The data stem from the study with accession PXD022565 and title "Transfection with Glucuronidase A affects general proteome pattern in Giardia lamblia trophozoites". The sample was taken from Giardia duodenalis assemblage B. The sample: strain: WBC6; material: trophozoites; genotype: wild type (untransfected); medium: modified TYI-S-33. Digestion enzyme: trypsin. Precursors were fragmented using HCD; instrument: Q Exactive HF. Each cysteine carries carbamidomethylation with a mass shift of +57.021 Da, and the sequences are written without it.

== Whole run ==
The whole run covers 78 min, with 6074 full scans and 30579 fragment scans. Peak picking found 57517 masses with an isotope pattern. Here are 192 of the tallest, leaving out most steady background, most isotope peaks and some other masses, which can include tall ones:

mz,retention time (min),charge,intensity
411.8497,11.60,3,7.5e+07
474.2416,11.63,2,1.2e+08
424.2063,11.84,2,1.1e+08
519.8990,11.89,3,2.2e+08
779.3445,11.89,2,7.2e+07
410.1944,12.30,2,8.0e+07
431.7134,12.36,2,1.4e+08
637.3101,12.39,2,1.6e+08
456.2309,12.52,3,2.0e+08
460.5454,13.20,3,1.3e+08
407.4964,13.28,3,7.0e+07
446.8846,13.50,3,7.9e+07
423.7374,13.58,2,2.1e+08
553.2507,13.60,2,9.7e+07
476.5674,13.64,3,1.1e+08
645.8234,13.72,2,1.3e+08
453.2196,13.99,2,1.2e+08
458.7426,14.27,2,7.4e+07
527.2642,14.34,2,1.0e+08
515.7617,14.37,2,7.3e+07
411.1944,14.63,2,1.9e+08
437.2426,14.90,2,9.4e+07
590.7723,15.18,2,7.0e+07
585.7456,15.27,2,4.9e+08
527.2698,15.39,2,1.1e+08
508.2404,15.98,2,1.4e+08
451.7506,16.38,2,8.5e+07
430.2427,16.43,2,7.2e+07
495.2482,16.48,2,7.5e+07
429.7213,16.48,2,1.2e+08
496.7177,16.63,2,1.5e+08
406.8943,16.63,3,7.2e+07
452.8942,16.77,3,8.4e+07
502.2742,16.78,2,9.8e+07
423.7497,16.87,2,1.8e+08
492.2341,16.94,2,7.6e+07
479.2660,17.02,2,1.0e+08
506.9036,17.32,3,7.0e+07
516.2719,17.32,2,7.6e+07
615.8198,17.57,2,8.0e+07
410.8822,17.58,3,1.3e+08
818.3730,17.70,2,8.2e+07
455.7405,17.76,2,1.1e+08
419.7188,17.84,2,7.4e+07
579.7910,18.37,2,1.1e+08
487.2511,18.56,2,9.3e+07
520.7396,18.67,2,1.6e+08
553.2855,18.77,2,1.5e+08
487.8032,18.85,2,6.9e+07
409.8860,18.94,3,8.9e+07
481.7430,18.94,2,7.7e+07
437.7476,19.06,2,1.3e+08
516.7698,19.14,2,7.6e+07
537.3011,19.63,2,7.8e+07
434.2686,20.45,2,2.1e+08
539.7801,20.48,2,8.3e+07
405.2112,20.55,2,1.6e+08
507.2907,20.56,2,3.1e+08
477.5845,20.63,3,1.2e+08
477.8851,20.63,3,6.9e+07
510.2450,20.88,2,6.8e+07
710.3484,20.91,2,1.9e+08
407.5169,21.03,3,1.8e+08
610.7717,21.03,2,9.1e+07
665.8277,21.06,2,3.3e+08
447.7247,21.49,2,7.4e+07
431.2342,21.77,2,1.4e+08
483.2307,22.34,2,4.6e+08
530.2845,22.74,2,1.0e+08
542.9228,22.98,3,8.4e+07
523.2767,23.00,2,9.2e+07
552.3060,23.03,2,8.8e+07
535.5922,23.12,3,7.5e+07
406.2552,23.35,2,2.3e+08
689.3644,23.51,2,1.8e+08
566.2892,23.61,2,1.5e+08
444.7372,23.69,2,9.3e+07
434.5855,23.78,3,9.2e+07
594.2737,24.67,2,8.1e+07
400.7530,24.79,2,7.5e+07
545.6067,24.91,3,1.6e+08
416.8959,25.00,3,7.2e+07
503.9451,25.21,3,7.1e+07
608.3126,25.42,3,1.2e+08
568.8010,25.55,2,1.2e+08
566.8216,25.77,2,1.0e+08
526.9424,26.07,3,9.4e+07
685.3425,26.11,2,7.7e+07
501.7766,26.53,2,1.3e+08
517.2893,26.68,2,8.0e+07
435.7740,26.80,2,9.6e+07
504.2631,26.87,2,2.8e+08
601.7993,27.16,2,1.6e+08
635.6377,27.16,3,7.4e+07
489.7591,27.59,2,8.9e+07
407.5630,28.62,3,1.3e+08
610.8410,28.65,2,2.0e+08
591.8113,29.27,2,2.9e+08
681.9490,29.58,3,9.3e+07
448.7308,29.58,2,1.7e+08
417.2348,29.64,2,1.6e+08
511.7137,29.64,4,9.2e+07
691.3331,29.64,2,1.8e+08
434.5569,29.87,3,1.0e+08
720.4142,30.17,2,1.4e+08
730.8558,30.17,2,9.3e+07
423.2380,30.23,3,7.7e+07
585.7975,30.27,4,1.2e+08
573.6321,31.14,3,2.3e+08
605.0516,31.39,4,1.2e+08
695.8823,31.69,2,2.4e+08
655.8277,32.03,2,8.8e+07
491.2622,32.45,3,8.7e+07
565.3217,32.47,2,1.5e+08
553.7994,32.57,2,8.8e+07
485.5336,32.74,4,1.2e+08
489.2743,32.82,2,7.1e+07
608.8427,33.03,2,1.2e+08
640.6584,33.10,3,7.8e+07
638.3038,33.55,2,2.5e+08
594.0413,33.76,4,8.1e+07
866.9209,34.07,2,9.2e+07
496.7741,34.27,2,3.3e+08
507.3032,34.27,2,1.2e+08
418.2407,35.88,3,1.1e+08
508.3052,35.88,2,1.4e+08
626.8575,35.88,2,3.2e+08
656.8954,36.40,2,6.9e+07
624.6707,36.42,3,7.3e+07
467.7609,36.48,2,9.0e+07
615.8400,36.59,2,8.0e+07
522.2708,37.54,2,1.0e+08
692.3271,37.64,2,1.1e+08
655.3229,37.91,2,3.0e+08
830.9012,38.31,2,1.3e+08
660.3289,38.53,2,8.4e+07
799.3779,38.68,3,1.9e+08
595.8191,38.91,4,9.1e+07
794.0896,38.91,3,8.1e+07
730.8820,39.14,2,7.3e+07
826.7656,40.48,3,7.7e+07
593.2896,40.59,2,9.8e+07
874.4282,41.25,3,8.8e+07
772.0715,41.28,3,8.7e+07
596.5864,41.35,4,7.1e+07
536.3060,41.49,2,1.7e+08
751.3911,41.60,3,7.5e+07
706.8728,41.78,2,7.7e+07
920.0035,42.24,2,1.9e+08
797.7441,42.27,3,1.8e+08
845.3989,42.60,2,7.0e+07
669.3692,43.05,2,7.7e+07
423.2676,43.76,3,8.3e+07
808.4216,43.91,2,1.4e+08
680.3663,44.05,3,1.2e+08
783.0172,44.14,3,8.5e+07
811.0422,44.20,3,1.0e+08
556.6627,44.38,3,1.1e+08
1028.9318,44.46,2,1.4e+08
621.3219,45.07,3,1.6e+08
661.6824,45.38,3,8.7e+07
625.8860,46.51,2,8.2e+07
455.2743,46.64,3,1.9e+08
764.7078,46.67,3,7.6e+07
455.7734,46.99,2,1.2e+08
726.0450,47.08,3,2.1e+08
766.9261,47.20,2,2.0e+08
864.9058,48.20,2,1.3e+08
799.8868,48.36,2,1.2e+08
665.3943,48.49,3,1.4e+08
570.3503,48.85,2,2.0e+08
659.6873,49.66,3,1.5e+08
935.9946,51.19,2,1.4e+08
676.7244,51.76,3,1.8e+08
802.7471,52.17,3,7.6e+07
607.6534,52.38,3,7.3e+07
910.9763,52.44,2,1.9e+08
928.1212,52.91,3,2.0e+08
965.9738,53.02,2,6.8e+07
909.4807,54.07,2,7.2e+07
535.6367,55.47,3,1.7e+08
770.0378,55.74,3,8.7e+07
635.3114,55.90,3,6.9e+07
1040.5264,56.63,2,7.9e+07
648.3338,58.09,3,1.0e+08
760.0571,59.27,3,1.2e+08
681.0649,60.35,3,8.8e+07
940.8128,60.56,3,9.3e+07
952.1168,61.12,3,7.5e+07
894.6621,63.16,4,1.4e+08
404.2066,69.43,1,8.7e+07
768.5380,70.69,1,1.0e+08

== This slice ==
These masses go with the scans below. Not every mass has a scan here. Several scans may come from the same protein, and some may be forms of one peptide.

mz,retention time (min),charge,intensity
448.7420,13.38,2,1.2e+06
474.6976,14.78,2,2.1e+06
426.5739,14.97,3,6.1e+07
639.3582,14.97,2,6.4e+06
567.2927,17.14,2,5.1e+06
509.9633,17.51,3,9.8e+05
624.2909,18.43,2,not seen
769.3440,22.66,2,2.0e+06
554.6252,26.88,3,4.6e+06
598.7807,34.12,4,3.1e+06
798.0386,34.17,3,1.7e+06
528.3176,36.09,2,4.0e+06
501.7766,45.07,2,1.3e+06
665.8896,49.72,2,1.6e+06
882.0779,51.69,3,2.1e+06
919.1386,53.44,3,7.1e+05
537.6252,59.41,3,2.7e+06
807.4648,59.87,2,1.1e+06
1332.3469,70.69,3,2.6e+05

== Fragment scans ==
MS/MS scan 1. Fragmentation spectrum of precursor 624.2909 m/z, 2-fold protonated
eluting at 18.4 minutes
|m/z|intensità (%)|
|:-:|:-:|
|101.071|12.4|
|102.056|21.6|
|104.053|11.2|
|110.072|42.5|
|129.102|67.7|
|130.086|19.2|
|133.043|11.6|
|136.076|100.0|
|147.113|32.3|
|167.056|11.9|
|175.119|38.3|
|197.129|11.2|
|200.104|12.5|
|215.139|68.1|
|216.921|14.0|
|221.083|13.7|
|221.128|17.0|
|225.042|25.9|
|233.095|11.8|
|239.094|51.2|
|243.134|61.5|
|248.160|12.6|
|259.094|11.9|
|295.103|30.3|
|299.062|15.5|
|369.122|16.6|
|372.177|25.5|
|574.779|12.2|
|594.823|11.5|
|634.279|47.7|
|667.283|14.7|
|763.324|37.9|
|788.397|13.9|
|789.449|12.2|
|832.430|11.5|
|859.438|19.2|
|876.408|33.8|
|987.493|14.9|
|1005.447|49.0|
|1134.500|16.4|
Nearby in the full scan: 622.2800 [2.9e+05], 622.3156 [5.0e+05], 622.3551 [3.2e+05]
Identified fragments: {"y1": 175.119, "y5": 634.279, "y6": 763.324, "y7": 876.408, "y8": 1005.447, "y9": 1134.500, "b2": 243.134, "b3": 372.177, "a2": 215.139, "immonium E": 102.056}
Best hit: IEELESENER
Est. probability: 0.99
Close rivals: none found
Protein: Axonemal dynein light intermediate chain (QR46_3644, A0A132NQT1)

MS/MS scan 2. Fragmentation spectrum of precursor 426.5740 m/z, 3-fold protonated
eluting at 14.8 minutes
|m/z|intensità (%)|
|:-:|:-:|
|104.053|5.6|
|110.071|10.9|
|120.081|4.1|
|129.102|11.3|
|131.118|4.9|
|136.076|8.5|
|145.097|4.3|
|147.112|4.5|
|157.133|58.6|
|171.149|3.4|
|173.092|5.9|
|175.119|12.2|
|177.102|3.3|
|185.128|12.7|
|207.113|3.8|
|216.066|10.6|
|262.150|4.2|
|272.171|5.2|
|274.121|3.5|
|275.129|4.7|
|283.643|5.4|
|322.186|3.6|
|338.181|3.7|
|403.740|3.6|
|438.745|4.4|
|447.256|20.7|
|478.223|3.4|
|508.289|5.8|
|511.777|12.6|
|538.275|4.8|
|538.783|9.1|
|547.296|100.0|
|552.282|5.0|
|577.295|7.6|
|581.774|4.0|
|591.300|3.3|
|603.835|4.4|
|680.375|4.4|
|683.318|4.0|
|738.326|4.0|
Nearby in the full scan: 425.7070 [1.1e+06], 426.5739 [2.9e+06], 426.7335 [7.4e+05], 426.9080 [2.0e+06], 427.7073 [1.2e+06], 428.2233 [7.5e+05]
Identified fragments: {"y1": 175.119, "y2": 272.171, "y6 2+": 403.740, "y7 2+": 447.256, "y8 2+": 511.777, "y9 2+": 547.296, "y10 2+": 603.835, "b2": 185.128, "y7-NH3 2+": 438.745, "y9-NH3 2+": 538.783, "a2": 157.133, "int. SHL": 338.181, "immonium H": 110.071}
Best hit: AIAESHLQRPR
Est. probability: 0.99
Close rivals: none found

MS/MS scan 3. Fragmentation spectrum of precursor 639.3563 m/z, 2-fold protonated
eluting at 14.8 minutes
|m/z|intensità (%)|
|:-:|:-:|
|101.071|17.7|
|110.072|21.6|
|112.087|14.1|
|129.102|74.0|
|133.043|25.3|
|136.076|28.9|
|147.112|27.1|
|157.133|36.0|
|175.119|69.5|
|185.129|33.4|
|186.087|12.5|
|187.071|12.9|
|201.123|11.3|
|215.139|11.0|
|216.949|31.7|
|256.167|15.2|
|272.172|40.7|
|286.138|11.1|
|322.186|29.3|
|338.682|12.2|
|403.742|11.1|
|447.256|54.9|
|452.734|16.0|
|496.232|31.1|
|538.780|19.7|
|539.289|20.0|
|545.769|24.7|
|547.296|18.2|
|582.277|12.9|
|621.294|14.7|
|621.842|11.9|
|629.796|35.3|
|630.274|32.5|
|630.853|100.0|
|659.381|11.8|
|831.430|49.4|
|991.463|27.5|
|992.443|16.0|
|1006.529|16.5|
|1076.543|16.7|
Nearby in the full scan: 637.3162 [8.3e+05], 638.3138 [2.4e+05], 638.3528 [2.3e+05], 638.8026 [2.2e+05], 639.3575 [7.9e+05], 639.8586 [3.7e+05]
Same neutral mass as scan 2, in a different charge state and at about the same time. Recurring here: scan 2's b2, y1, y2, y6 2+, y7 2+ and y9 2+.
Identified fragments: {"y1": 175.119, "y2": 272.172, "y6 2+": 403.742, "y7 2+": 447.256, "y9 2+": 547.296, "b2": 185.129, "b3": 256.167, "y9-NH3 2+": 538.780, "a2": 157.133, "immonium Q": 101.071, "immonium H": 110.072, "immonium R-NH3": 112.087}
Best hit: AIAESHLQRPR
Est. probability: 0.99
Close rivals: none found
Looks chimeric with: ADVCGDEINKR, charge 2, m/z 638.80; its peaks: b2 187.071, b3 286.138, y5 659.381, y7 831.430, y8 991.463

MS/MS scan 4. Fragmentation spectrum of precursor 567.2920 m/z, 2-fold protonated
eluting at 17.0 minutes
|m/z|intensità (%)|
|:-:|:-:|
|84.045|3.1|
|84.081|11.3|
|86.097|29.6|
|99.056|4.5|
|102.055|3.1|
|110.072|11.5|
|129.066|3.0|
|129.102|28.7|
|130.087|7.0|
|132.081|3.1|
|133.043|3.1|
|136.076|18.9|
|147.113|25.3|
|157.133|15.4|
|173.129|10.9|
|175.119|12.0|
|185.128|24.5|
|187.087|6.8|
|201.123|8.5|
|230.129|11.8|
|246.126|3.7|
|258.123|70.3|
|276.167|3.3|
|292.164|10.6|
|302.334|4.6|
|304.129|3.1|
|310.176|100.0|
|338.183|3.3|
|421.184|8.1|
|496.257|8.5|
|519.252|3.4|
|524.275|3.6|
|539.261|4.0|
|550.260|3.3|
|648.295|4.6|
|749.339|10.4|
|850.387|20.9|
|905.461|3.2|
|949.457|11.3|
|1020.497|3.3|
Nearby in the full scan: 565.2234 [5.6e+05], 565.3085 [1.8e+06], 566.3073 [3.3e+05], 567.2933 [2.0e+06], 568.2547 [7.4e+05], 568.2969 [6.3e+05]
Identified fragments: {"y1": 175.119, "y2": 276.167, "y4": 519.252, "y5": 648.295, "y6": 749.339, "y7": 850.387, "y8": 949.457, "y9": 1020.497, "b2": 185.128, "a2": 157.133, "immonium E-H2O": 84.045, "immonium L/I": 86.097, "immonium E": 102.055}
Best hit: LAVTTENETR
Est. probability: 0.99
Close rivals: none found

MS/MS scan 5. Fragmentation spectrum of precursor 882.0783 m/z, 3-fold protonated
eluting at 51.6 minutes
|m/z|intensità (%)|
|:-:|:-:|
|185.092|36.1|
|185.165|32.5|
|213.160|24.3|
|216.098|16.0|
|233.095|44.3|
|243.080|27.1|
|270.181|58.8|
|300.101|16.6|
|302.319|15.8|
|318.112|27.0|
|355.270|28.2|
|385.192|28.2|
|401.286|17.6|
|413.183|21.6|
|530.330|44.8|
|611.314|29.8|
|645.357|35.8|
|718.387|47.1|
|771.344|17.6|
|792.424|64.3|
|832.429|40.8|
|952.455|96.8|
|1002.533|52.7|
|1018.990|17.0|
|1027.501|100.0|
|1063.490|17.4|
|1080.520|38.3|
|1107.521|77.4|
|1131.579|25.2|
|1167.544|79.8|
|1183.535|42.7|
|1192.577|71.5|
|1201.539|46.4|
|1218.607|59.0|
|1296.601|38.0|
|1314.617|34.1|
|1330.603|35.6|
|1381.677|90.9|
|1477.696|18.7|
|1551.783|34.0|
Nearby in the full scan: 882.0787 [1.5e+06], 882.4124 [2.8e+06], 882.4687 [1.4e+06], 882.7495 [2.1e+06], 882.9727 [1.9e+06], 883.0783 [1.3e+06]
Identified fragments: {"y3": 401.286, "y4": 530.330, "y5": 645.357, "y6": 792.424, "y7": 952.455, "y8": 1080.520, "y9": 1167.544, "y10": 1330.603, "y16 2+": 1027.501, "y17 2+": 1107.521, "y19 2+": 1192.577, "b3": 318.112, "b10": 1201.539, "b11": 1314.617, "b12": 1477.696, "y8-NH3": 1063.490, "y12-NH3 2+": 771.344, "y16-NH3 2+": 1018.990, "b2-H2O": 243.080, "b3-H2O": 300.101, "b4-H2O": 413.183, "b10-H2O": 1183.535, "b11-H2O": 1296.601, "a2": 233.095, "int. SQ": 216.098, "int. PIRED": 611.314}
Best hit: EMGLCPIREDIYSQCFDELIR
Est. probability: 0.99
Close rivals: none found
Protein: Axonemal dynein light intermediate chain (QR46_3644, A0A132NQT1)
Looks chimeric with: VIGIYSEGLNPFEGIR, charge 2, m/z 882.47; its peaks: b2 213.160, b3 270.181, y6 718.387, y7 832.429, y9 1002.533, y10 1131.579, y11 1218.607, y12 1381.677, y14 1551.783

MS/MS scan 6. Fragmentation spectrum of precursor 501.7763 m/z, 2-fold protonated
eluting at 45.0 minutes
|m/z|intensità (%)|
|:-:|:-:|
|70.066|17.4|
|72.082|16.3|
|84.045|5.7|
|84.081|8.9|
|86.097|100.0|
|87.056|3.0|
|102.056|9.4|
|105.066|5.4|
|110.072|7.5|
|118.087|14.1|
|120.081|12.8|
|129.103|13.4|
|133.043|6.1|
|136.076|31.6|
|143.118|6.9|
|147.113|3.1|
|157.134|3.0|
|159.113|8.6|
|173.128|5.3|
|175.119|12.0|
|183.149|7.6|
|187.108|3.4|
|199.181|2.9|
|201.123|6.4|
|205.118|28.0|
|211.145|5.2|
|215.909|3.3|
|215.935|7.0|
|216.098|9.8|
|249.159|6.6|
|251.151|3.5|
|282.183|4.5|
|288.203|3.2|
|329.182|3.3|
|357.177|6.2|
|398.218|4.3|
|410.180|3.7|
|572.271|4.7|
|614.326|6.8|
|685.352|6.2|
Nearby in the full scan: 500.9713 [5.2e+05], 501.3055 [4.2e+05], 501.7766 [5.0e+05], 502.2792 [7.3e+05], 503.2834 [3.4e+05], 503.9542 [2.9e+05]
Identified fragments: {"y1": 118.087, "y2": 205.118, "b2": 216.098, "b3": 329.182, "b5": 572.271, "b6": 685.352, "y2-H2O": 187.108, "int. LS-CO": 173.128, "int. LS": 201.123, "int. LEN": 357.177, "immonium V": 72.082, "immonium E-H2O": 84.045, "immonium L/I": 86.097, "immonium N": 87.056, "immonium E": 102.056}
Best hit: SQLENILSV
Est. probability: 0.99
Close rivals: none found
Protein: Axonemal dynein light intermediate chain (QR46_3644, A0A132NQT1)

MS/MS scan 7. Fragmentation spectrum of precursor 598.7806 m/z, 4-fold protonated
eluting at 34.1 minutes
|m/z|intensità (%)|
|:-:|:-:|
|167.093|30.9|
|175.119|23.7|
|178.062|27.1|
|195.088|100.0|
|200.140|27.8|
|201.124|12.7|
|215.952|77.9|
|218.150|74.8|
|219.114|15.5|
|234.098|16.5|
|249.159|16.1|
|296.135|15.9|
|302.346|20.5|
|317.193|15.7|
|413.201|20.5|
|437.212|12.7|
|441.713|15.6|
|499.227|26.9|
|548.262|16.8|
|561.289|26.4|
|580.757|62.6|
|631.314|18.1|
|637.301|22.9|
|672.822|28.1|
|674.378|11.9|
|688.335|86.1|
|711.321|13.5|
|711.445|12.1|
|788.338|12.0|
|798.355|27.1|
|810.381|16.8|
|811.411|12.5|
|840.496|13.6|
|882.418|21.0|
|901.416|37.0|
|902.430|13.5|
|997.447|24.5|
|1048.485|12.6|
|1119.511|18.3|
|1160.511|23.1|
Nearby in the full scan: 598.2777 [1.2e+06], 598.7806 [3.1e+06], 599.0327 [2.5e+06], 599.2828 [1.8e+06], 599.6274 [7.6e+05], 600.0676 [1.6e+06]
Identified fragments: {"y1": 175.119, "y3": 317.193, "y6": 631.314, "y7": 688.335, "y8 2+": 413.201, "y9": 882.418, "y9 2+": 441.713, "y10": 997.447, "y10 2+": 499.227, "y11": 1160.511, "y11 2+": 580.757, "y12 2+": 637.301, "y13 2+": 672.822, "b9": 901.416, "b10": 1048.485, "b11": 1119.511, "int. GH-CO": 167.093, "int. GH": 195.088, "int. FA": 219.114}
Best hit: LGNSHSTGFFAIYDGHGGQEAAR
Est. probability: 0.99
Close rivals: none found
Protein: Putative Ser/Thr phosphatase 2C (QR46_1525, A0A132NWM8)

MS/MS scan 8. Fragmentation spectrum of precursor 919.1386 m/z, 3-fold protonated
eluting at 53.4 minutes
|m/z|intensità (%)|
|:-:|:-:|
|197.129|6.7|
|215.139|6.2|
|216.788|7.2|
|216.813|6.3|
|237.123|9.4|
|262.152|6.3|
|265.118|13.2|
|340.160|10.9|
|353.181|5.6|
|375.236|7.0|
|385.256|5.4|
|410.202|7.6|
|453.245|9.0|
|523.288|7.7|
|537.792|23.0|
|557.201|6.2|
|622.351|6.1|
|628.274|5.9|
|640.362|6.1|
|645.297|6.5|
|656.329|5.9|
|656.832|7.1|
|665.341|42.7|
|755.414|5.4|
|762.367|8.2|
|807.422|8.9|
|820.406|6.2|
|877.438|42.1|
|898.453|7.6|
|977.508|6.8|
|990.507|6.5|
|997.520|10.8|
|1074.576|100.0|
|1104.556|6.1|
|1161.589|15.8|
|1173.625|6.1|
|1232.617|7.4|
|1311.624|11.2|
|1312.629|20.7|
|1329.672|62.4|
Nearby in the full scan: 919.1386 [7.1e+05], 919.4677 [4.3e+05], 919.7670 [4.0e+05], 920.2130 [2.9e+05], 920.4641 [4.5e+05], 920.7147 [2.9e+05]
Identified fragments: {"y2": 262.152, "y3": 375.236, "y7": 820.406, "y8": 877.438, "y9": 990.507, "y10": 1104.556, "y11": 1161.589, "y12": 1232.617, "y13": 1329.672, "y13 2+": 665.341, "b6": 640.362, "b8": 898.453, "b9": 997.520, "b12": 1312.629, "y4-NH3 2+": 237.123, "y13-H2O 2+": 656.329, "y13-NH3 2+": 656.832, "b3-H2O": 353.181, "b4-H2O": 410.202, "b5-H2O": 523.288, "b6-H2O": 622.351, "a2": 215.139, "int. PAGN": 340.160, "int. PAGNL": 453.245}
Best hit: ELQGLVEEVEGEIPAGNLGTQTDISR isolated at M+1
Est. probability: 0.90
Close rivals: none found

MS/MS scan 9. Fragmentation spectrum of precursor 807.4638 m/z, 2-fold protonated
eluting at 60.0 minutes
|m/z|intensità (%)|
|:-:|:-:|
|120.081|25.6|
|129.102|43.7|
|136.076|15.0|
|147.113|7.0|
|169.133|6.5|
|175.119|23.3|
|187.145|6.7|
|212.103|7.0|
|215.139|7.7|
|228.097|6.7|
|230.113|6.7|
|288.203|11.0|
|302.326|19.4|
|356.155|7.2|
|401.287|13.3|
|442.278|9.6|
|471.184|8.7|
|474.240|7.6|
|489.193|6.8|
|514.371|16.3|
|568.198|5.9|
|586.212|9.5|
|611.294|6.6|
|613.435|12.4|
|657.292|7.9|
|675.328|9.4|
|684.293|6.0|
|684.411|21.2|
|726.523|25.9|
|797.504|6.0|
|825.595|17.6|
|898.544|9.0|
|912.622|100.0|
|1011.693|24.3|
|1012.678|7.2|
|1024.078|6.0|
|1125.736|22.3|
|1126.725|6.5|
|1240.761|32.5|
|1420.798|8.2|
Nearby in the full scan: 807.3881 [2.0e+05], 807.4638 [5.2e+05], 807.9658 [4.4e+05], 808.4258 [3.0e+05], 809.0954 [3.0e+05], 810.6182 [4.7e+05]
Identified fragments: {"y1": 175.119, "y2": 288.203, "y3": 401.287, "y4": 514.371, "y5": 613.435, "y6": 726.523, "y7": 825.595, "y8": 912.622, "y9": 1011.693, "y10": 1125.736, "y11": 1240.761, "b5": 489.193, "b3-H2O": 228.097, "b4-H2O": 356.155, "b5-H2O": 471.184, "b6-NH3": 586.212, "b7-H2O": 684.293, "int. TQ-H2O": 212.103, "int. TQ": 230.113}
Best hit: SGTQDNVSVLVLLLR
Est. probability: 0.99
Close rivals: none found
Protein: Putative Ser/Thr phosphatase 2C (QR46_1525, A0A132NWM8)

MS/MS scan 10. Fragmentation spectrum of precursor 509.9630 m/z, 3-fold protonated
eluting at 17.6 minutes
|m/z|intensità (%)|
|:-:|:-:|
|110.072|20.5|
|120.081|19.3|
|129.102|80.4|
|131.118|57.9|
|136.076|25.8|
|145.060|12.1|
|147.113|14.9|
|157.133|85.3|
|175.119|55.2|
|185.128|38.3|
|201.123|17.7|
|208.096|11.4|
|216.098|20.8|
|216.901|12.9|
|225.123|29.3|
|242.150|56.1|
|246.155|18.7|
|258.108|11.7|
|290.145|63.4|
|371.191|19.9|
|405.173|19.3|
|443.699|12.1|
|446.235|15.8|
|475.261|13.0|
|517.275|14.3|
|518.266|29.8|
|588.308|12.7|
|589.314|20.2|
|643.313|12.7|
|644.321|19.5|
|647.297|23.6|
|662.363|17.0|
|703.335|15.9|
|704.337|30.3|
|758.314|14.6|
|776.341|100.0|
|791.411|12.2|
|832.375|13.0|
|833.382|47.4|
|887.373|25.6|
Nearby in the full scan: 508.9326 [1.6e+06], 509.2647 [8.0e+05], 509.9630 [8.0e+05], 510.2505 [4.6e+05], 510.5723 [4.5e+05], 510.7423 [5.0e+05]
Identified fragments: {"y1": 147.113, "y1-H2O": 129.102}
Best hit: KTPAAASEISKPTVK
Est. probability: 0.35
Close rivals: none found
Looks chimeric with: LQEELDDR, charge 2, m/z 509.24; its peaks: y1 175.119, b2 242.150, y2 290.145, b3 371.191, y3 405.173, y5 647.297, y6 776.341

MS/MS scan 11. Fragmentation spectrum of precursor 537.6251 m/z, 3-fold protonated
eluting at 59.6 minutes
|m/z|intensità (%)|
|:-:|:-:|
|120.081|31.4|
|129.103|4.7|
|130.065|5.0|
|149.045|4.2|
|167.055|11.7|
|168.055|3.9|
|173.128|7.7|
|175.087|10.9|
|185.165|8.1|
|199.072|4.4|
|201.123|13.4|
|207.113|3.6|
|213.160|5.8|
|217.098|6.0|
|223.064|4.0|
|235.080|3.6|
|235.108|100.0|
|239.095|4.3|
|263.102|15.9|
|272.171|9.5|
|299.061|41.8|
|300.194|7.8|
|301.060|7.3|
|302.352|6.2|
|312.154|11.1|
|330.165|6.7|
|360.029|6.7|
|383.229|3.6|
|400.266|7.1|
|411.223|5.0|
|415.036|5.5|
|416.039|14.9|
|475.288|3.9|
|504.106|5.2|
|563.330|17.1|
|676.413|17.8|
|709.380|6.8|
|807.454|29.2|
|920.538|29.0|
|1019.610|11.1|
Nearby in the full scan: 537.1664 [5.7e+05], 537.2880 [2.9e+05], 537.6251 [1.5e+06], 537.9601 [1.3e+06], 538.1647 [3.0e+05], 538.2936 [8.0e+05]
Identified fragments: {"y2": 272.171, "y3": 400.266, "y4": 563.330, "y5": 676.413, "y6": 807.454, "y7": 920.538, "y8": 1019.610, "b2": 263.102, "a2": 235.108, "int. SL-CO": 173.128, "int. LV-CO": 185.165, "int. SL": 201.123, "int. LV": 213.160, "int. SLV": 300.194, "int. ESL-H2O": 312.154, "int. ESL": 330.165, "immonium F": 120.081}
Best hit: DFESLVLMLYKPR
Est. probability: 0.99
Close rivals: none found

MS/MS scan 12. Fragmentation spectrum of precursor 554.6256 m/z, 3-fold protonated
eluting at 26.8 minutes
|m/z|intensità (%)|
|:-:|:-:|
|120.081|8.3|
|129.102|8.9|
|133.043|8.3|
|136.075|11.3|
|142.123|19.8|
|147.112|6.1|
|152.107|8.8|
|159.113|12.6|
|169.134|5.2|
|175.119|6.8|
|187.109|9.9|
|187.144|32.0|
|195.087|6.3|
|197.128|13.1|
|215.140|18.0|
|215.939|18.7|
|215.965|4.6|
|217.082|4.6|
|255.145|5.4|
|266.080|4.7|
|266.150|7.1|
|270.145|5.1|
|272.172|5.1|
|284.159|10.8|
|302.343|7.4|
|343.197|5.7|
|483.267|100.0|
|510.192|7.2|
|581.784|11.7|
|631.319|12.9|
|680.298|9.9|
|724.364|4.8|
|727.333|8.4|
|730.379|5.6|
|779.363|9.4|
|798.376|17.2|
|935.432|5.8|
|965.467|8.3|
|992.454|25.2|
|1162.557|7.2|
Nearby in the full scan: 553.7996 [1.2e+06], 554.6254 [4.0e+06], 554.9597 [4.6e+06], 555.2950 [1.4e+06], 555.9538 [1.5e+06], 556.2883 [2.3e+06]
Identified fragments: {"y1": 175.119, "y2": 272.172, "y4": 483.267, "y6": 727.333, "y7": 798.376, "y8": 935.432, "y9": 992.454, "y11": 1162.557, "y11 2+": 581.784, "y12 2+": 631.319, "y14 2+": 724.364, "b2": 215.140, "y2-NH3": 255.145, "b2-H2O": 197.128, "b3-H2O": 284.159, "a2": 187.144, "int. SV-CO": 159.113, "int. SV": 187.109, "int. GH": 195.087, "int. SVVG": 343.197}
Best hit: LTSVVGIGHAEDPNPR
Est. probability: 0.99
Close rivals: none found
Protein: Putative Ser/Thr phosphatase 2C (QR46_1525, A0A132NWM8)

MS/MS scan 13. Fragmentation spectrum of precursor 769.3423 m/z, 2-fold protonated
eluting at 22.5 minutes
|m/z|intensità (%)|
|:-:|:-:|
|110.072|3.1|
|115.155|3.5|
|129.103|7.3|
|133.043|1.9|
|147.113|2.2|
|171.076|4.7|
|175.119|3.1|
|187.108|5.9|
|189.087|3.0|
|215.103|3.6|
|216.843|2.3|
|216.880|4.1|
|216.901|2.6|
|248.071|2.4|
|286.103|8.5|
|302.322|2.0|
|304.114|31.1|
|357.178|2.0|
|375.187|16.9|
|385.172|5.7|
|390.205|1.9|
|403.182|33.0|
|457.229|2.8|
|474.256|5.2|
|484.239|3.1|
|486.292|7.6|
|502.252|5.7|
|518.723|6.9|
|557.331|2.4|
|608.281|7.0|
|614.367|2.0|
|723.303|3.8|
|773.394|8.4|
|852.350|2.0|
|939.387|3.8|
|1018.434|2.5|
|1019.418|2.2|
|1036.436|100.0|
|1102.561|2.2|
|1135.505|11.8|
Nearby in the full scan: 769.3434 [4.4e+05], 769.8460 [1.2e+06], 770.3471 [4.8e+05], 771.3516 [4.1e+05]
Identified fragments: {"y1": 175.119, "y3": 390.205, "y5": 608.281, "y6": 723.303, "y7": 852.350, "y8": 939.387, "y9": 1036.436, "y9 2+": 518.723, "y10": 1135.505, "b2": 189.087, "b3": 304.114, "b4": 403.182, "b5": 502.252, "y9-H2O": 1018.434, "y9-NH3": 1019.418, "b2-H2O": 171.076, "b3-H2O": 286.103, "b4-H2O": 385.172, "b5-H2O": 484.239, "a4": 375.187, "a5": 474.256, "int. DV-CO": 187.108, "int. DV": 215.103}
Best hit: STDVVPSEDSMQSR
Est. probability: 0.99
Close rivals: none found

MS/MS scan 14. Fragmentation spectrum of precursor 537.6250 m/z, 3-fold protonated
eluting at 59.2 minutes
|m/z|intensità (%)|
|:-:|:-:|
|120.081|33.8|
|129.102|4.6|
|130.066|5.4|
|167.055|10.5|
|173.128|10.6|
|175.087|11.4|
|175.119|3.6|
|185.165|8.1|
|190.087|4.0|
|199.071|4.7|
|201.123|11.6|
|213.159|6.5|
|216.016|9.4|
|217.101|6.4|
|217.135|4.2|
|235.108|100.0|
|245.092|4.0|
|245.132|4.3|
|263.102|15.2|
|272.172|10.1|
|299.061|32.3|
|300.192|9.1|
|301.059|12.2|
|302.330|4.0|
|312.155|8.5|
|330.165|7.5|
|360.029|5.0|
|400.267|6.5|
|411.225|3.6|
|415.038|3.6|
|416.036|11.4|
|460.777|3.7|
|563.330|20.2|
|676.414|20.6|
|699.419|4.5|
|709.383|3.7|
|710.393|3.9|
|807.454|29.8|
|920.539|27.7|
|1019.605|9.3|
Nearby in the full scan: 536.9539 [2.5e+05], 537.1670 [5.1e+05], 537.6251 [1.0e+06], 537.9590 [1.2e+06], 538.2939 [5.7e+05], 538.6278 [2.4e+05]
Same precursor as scan 11 and at about the same time. Shared peaks include that scan's b2, y2, y3, y4, y5, y6, y7 and y8.
Identified fragments: {"y1": 175.119, "y2": 272.172, "y3": 400.267, "y4": 563.330, "y5": 676.414, "y6": 807.454, "y7": 920.539, "y7 2+": 460.777, "y8": 1019.605, "b2": 263.102, "b2-H2O": 245.092, "a2": 235.108, "int. SL-CO": 173.128, "int. LV-CO": 185.165, "int. SL": 201.123, "int. LV": 213.159, "int. LM-CO": 217.135, "int. LM": 245.132, "int. SLV": 300.192, "int. ESL-H2O": 312.155, "int. ESL": 330.165, "immonium F": 120.081}
Best hit: DFESLVLMLYKPR
Est. probability: 0.99
Close rivals: none found

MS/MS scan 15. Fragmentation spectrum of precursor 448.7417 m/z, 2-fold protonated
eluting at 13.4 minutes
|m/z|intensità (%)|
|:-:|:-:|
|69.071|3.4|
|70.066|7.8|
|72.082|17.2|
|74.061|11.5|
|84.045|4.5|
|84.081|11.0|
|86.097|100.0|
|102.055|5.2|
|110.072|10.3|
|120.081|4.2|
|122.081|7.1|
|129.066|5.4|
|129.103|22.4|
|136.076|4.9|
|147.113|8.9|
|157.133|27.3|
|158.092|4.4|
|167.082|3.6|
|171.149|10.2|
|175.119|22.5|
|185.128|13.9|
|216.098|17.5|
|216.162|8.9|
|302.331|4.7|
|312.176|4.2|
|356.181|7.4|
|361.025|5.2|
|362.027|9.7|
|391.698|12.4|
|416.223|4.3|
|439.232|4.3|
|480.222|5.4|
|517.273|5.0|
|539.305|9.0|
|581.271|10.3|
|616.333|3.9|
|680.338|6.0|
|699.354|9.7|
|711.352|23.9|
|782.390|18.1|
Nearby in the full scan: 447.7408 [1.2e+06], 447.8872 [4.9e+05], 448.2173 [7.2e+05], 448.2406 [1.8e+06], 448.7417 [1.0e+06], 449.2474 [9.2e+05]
Identified fragments: {"y1": 175.119, "y2": 312.176, "y4": 539.305, "y6": 711.352, "y6 2+": 356.181, "y7": 782.390, "y7 2+": 391.698, "b2": 185.128, "y1-NH3": 158.092, "a2": 157.133, "precursor-H2O 2+": 439.232, "int. AG": 129.066, "int. DNLH": 480.222, "immonium L/I": 86.097, "immonium H": 110.072}
Best hit: IAGDNLHR isolated at M+1
Est. probability: 0.98
Close rivals: none found
Protein: Putative Ser/Thr phosphatase 2C (QR46_1525, A0A132NWM8)

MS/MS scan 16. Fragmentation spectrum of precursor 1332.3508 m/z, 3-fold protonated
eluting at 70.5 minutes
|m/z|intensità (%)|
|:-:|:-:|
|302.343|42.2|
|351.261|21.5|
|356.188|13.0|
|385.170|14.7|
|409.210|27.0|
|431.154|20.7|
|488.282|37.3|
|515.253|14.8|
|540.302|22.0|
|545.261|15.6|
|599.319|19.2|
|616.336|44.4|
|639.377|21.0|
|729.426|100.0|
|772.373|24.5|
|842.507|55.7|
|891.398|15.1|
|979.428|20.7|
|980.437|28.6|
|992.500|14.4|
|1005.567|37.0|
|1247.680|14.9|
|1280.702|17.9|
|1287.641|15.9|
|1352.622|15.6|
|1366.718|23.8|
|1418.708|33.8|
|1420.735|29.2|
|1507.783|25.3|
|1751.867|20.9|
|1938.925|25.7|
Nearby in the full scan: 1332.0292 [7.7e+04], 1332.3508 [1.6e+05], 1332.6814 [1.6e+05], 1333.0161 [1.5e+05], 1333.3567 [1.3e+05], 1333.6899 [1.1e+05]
Identified fragments: {"y4": 488.282, "y5": 616.336, "y6": 729.426, "y7": 842.507, "y8": 1005.567, "y13": 1507.783, "y15": 1751.867, "b8": 772.373, "b14": 1418.708, "y5-NH3": 599.319, "int. LQN": 356.188, "int. WDE": 431.154, "int. PISEI": 540.302}
Best hit: TAQDLSGVSLEGFLPISEIVWDESSSQLYILQNINK isolated at M+1
Est. probability: 0.90
Close rivals: none found

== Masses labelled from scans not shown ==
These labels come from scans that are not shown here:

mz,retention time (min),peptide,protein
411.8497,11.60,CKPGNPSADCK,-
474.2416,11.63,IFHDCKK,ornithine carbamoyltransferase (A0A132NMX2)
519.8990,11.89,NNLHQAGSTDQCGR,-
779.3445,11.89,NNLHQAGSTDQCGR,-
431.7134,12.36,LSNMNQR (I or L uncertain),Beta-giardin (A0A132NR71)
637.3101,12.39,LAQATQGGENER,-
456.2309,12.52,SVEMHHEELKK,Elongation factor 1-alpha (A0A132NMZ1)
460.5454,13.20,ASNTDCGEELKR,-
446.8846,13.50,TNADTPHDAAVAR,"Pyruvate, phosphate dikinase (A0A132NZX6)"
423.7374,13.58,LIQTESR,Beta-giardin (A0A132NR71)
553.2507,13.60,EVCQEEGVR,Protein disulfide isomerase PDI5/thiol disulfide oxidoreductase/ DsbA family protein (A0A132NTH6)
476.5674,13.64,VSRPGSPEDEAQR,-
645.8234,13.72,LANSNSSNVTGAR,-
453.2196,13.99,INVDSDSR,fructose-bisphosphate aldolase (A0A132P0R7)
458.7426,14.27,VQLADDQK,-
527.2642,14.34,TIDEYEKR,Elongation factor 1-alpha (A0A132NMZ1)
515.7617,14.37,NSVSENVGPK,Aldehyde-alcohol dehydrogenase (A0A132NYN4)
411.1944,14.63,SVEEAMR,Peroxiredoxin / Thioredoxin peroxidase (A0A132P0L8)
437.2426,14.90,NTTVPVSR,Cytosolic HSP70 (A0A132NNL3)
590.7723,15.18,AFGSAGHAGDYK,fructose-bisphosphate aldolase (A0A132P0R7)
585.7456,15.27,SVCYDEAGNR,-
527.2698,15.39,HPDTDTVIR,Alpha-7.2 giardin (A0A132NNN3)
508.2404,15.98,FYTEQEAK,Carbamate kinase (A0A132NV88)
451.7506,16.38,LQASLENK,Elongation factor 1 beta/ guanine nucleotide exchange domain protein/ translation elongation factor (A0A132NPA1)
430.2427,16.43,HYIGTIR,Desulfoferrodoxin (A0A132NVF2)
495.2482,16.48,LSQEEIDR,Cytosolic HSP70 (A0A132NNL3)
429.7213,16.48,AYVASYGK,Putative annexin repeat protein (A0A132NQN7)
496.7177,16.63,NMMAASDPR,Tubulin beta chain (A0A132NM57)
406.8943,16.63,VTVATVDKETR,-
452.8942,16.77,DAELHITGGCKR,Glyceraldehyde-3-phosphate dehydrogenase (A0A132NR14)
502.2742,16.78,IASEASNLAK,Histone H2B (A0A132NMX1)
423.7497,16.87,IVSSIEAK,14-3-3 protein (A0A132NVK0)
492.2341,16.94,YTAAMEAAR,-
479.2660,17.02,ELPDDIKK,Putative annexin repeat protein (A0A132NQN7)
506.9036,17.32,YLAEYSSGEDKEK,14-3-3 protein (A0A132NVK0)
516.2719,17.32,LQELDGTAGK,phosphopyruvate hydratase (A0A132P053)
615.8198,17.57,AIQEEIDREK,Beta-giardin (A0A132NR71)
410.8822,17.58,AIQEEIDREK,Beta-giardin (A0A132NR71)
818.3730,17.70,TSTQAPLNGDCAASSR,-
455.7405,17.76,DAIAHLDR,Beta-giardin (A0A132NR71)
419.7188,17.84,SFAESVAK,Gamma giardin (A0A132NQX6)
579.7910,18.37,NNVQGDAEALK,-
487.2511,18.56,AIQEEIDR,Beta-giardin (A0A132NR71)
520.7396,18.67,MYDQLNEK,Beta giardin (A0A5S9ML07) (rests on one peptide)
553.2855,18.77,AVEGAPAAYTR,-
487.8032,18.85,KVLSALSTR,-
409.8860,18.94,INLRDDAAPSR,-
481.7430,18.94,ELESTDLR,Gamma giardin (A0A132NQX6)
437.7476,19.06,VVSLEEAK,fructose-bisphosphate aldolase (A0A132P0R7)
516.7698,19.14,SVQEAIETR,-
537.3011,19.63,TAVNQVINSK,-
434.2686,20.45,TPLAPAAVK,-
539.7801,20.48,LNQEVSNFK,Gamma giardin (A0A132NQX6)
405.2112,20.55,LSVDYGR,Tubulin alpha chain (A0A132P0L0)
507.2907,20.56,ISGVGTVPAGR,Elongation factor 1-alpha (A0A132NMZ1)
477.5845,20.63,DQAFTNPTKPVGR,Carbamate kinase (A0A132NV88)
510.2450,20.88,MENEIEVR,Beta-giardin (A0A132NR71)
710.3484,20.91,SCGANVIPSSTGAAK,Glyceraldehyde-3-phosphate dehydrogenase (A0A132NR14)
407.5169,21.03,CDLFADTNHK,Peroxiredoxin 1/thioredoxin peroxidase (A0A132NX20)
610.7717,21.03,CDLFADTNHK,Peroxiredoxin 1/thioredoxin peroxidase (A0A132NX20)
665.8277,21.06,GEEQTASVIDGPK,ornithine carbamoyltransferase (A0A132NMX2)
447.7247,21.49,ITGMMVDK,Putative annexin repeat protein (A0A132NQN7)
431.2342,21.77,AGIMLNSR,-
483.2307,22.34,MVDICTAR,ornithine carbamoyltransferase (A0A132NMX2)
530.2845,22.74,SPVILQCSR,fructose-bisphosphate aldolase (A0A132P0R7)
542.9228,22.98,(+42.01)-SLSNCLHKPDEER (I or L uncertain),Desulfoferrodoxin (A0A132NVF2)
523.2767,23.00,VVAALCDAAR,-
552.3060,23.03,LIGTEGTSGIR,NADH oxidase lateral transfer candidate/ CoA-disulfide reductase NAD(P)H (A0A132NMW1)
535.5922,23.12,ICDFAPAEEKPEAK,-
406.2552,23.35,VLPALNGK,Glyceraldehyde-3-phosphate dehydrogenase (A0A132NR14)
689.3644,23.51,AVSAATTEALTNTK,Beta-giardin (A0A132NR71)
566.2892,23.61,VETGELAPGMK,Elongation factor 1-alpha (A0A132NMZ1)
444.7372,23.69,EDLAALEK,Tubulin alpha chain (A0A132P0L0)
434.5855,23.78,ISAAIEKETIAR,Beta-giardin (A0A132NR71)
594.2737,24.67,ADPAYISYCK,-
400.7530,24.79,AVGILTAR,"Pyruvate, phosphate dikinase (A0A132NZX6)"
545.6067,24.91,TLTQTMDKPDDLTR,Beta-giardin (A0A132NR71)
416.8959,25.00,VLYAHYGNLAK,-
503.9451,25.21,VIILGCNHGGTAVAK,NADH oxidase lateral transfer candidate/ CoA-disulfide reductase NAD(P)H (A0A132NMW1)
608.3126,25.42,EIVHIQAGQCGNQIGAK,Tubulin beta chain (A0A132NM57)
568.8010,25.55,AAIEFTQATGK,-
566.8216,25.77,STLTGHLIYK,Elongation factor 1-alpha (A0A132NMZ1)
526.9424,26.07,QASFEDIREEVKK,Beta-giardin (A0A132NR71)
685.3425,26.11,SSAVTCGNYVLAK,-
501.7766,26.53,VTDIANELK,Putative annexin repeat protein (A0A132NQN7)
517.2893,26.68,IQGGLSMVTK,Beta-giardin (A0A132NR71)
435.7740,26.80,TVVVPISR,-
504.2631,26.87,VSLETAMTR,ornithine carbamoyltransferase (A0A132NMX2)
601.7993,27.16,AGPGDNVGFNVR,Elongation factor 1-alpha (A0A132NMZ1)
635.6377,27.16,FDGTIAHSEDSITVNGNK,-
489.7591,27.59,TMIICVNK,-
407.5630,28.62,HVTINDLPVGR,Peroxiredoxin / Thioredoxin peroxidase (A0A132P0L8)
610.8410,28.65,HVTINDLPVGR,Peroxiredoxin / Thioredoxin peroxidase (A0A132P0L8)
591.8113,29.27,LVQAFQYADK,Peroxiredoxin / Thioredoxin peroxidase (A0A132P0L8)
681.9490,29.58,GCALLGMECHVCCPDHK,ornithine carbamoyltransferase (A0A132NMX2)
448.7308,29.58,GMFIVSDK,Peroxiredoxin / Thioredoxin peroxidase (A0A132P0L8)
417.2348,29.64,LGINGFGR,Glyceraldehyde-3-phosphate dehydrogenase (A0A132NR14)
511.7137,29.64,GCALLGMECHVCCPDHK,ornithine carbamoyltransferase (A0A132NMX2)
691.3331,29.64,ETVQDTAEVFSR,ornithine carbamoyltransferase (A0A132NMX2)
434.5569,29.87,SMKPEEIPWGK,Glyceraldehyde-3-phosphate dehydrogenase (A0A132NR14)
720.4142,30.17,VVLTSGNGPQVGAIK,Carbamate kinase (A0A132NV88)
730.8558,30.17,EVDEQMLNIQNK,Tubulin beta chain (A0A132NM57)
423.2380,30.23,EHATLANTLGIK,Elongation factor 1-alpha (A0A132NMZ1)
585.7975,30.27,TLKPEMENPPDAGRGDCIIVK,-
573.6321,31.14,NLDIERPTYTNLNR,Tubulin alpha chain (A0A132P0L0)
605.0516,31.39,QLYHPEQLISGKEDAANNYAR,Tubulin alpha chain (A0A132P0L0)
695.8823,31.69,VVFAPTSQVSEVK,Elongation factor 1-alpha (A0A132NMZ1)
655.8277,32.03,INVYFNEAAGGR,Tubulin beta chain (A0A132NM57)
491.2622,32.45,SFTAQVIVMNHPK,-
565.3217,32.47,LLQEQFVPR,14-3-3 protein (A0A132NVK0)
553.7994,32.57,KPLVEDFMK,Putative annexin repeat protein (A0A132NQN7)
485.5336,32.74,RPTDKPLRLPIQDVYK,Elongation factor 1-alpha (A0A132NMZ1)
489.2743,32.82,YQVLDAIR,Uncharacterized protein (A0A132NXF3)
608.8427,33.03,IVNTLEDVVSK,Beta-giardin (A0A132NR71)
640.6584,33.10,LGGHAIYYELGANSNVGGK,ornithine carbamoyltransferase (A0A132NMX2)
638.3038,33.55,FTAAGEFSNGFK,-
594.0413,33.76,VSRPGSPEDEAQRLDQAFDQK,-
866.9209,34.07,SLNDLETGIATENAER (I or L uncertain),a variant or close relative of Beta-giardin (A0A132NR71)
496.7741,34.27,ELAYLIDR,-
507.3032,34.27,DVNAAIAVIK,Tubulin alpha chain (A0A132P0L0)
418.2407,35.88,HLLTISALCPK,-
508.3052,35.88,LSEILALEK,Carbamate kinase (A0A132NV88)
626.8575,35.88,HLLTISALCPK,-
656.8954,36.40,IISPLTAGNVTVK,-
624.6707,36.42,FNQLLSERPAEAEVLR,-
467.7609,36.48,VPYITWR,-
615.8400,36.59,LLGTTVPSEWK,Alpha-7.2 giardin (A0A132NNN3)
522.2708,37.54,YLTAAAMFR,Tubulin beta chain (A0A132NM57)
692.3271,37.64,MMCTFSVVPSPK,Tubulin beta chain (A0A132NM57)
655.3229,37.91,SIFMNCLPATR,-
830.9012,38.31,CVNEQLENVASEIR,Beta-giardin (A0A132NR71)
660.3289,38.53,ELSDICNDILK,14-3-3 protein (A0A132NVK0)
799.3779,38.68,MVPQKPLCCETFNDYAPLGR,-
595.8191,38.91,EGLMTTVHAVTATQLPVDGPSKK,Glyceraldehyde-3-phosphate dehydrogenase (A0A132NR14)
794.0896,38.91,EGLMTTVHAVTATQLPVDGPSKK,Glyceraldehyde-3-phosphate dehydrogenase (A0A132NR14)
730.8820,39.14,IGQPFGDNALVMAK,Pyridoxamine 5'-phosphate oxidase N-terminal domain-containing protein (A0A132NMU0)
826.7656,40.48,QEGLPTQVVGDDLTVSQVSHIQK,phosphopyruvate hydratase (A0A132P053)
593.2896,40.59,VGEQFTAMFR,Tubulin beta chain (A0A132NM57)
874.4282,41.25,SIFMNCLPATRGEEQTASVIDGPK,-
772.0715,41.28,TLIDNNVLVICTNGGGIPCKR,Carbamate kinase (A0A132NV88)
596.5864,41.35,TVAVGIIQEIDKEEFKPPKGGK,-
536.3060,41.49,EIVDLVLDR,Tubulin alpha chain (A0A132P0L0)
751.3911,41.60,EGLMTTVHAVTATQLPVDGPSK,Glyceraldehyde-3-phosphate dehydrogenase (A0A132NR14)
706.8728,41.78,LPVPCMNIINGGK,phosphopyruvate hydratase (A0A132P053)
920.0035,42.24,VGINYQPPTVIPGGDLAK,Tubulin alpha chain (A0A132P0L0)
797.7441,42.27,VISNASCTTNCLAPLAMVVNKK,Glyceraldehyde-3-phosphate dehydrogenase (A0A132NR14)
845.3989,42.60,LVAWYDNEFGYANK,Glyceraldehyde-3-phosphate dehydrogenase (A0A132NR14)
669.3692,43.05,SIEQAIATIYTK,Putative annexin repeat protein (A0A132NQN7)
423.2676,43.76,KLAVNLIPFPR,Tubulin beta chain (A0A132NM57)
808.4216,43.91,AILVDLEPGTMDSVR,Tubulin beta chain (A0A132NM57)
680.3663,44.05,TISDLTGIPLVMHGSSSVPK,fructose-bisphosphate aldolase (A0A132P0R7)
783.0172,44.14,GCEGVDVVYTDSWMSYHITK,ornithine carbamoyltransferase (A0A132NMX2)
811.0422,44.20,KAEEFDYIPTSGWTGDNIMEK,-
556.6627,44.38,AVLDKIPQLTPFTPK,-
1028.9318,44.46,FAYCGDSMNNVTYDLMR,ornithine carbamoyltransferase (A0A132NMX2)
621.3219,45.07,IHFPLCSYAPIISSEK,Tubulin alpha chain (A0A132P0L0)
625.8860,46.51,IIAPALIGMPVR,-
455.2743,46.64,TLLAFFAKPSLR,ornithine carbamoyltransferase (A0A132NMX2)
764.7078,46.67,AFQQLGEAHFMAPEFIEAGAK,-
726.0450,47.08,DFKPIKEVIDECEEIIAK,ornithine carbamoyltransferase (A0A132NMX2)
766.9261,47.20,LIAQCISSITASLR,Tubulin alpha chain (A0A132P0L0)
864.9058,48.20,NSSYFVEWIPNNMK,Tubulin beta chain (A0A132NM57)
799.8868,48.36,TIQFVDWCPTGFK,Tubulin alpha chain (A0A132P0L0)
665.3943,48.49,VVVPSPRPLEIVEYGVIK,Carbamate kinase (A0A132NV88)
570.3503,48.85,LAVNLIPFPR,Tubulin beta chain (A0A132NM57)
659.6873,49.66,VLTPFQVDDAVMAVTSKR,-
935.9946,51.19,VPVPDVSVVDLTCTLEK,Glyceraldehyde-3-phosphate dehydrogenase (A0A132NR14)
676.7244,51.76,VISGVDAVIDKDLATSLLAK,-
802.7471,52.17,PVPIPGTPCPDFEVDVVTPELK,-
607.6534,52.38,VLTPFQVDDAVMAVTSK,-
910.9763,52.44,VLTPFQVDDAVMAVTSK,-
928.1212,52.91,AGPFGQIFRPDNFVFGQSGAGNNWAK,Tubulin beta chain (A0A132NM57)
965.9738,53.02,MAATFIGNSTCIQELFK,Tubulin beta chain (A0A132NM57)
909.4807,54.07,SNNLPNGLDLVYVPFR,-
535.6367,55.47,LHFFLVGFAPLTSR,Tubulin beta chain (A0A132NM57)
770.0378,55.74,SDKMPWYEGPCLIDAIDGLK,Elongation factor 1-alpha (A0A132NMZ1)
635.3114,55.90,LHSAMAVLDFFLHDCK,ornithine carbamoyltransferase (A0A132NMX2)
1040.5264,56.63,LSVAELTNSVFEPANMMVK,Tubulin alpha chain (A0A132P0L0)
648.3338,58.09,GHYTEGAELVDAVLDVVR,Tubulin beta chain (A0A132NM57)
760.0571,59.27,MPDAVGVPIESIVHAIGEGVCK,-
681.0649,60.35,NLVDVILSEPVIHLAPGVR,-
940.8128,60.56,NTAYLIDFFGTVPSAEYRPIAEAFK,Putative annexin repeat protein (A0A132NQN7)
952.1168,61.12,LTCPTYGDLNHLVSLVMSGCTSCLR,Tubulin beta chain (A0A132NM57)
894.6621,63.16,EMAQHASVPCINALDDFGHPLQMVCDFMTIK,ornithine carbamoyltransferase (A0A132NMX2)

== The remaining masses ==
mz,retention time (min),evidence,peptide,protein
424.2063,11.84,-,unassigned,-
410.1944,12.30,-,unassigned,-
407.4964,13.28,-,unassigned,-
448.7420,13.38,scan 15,IAGDNLHR isolated at M+1,Putative Ser/Thr phosphatase 2C (A0A132NWM8)
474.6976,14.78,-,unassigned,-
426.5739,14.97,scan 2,AIAESHLQRPR,-
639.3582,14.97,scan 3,AIAESHLQRPR,-
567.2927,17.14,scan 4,LAVTTENETR,-
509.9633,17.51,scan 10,KTPAAASEISKPTVK (only a guess),-
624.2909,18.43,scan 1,IEELESENER,Axonemal dynein light intermediate chain (A0A132NQT1)
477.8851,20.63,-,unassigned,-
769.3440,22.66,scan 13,STDVVPSEDSMQSR,-
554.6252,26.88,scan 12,LTSVVGIGHAEDPNPR,Putative Ser/Thr phosphatase 2C (A0A132NWM8)
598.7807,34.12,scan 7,LGNSHSTGFFAIYDGHGGQEAAR,Putative Ser/Thr phosphatase 2C (A0A132NWM8)
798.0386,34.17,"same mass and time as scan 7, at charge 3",LGNSHSTGFFAIYDGHGGQEAAR,Putative Ser/Thr phosphatase 2C (A0A132NWM8)
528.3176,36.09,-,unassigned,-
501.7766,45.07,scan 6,SQLENILSV,Axonemal dynein light intermediate chain (A0A132NQT1)
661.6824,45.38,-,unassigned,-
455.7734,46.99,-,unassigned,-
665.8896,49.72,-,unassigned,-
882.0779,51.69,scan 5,EMGLCPIREDIYSQCFDELIR,Axonemal dynein light intermediate chain (A0A132NQT1)
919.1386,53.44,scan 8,ELQGLVEEVEGEIPAGNLGTQTDISR isolated at M+1,-
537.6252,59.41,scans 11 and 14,DFESLVLMLYKPR,-
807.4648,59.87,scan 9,SGTQDNVSVLVLLLR,Putative Ser/Thr phosphatase 2C (A0A132NWM8)
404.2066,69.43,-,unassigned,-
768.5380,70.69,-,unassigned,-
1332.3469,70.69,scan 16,TAQDLSGVSLEGFLPISEIVWDESSSQLYILQNINK isolated at M+1,-

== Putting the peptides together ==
- Scans 1, 5 and 6: 3 peptides of Axonemal dynein light intermediate chain (QR46_3644, A0A132NQT1). These scans cover residues 97-117, 173-182 and 228-236 of its 236 residues.
- Scans 7, 9, 12 and 15: 4 peptides of Putative Ser/Thr phosphatase 2C (QR46_1525, A0A132NWM8). These scans cover residues 53-68, 83-113 and 386-400 of its 406 residues.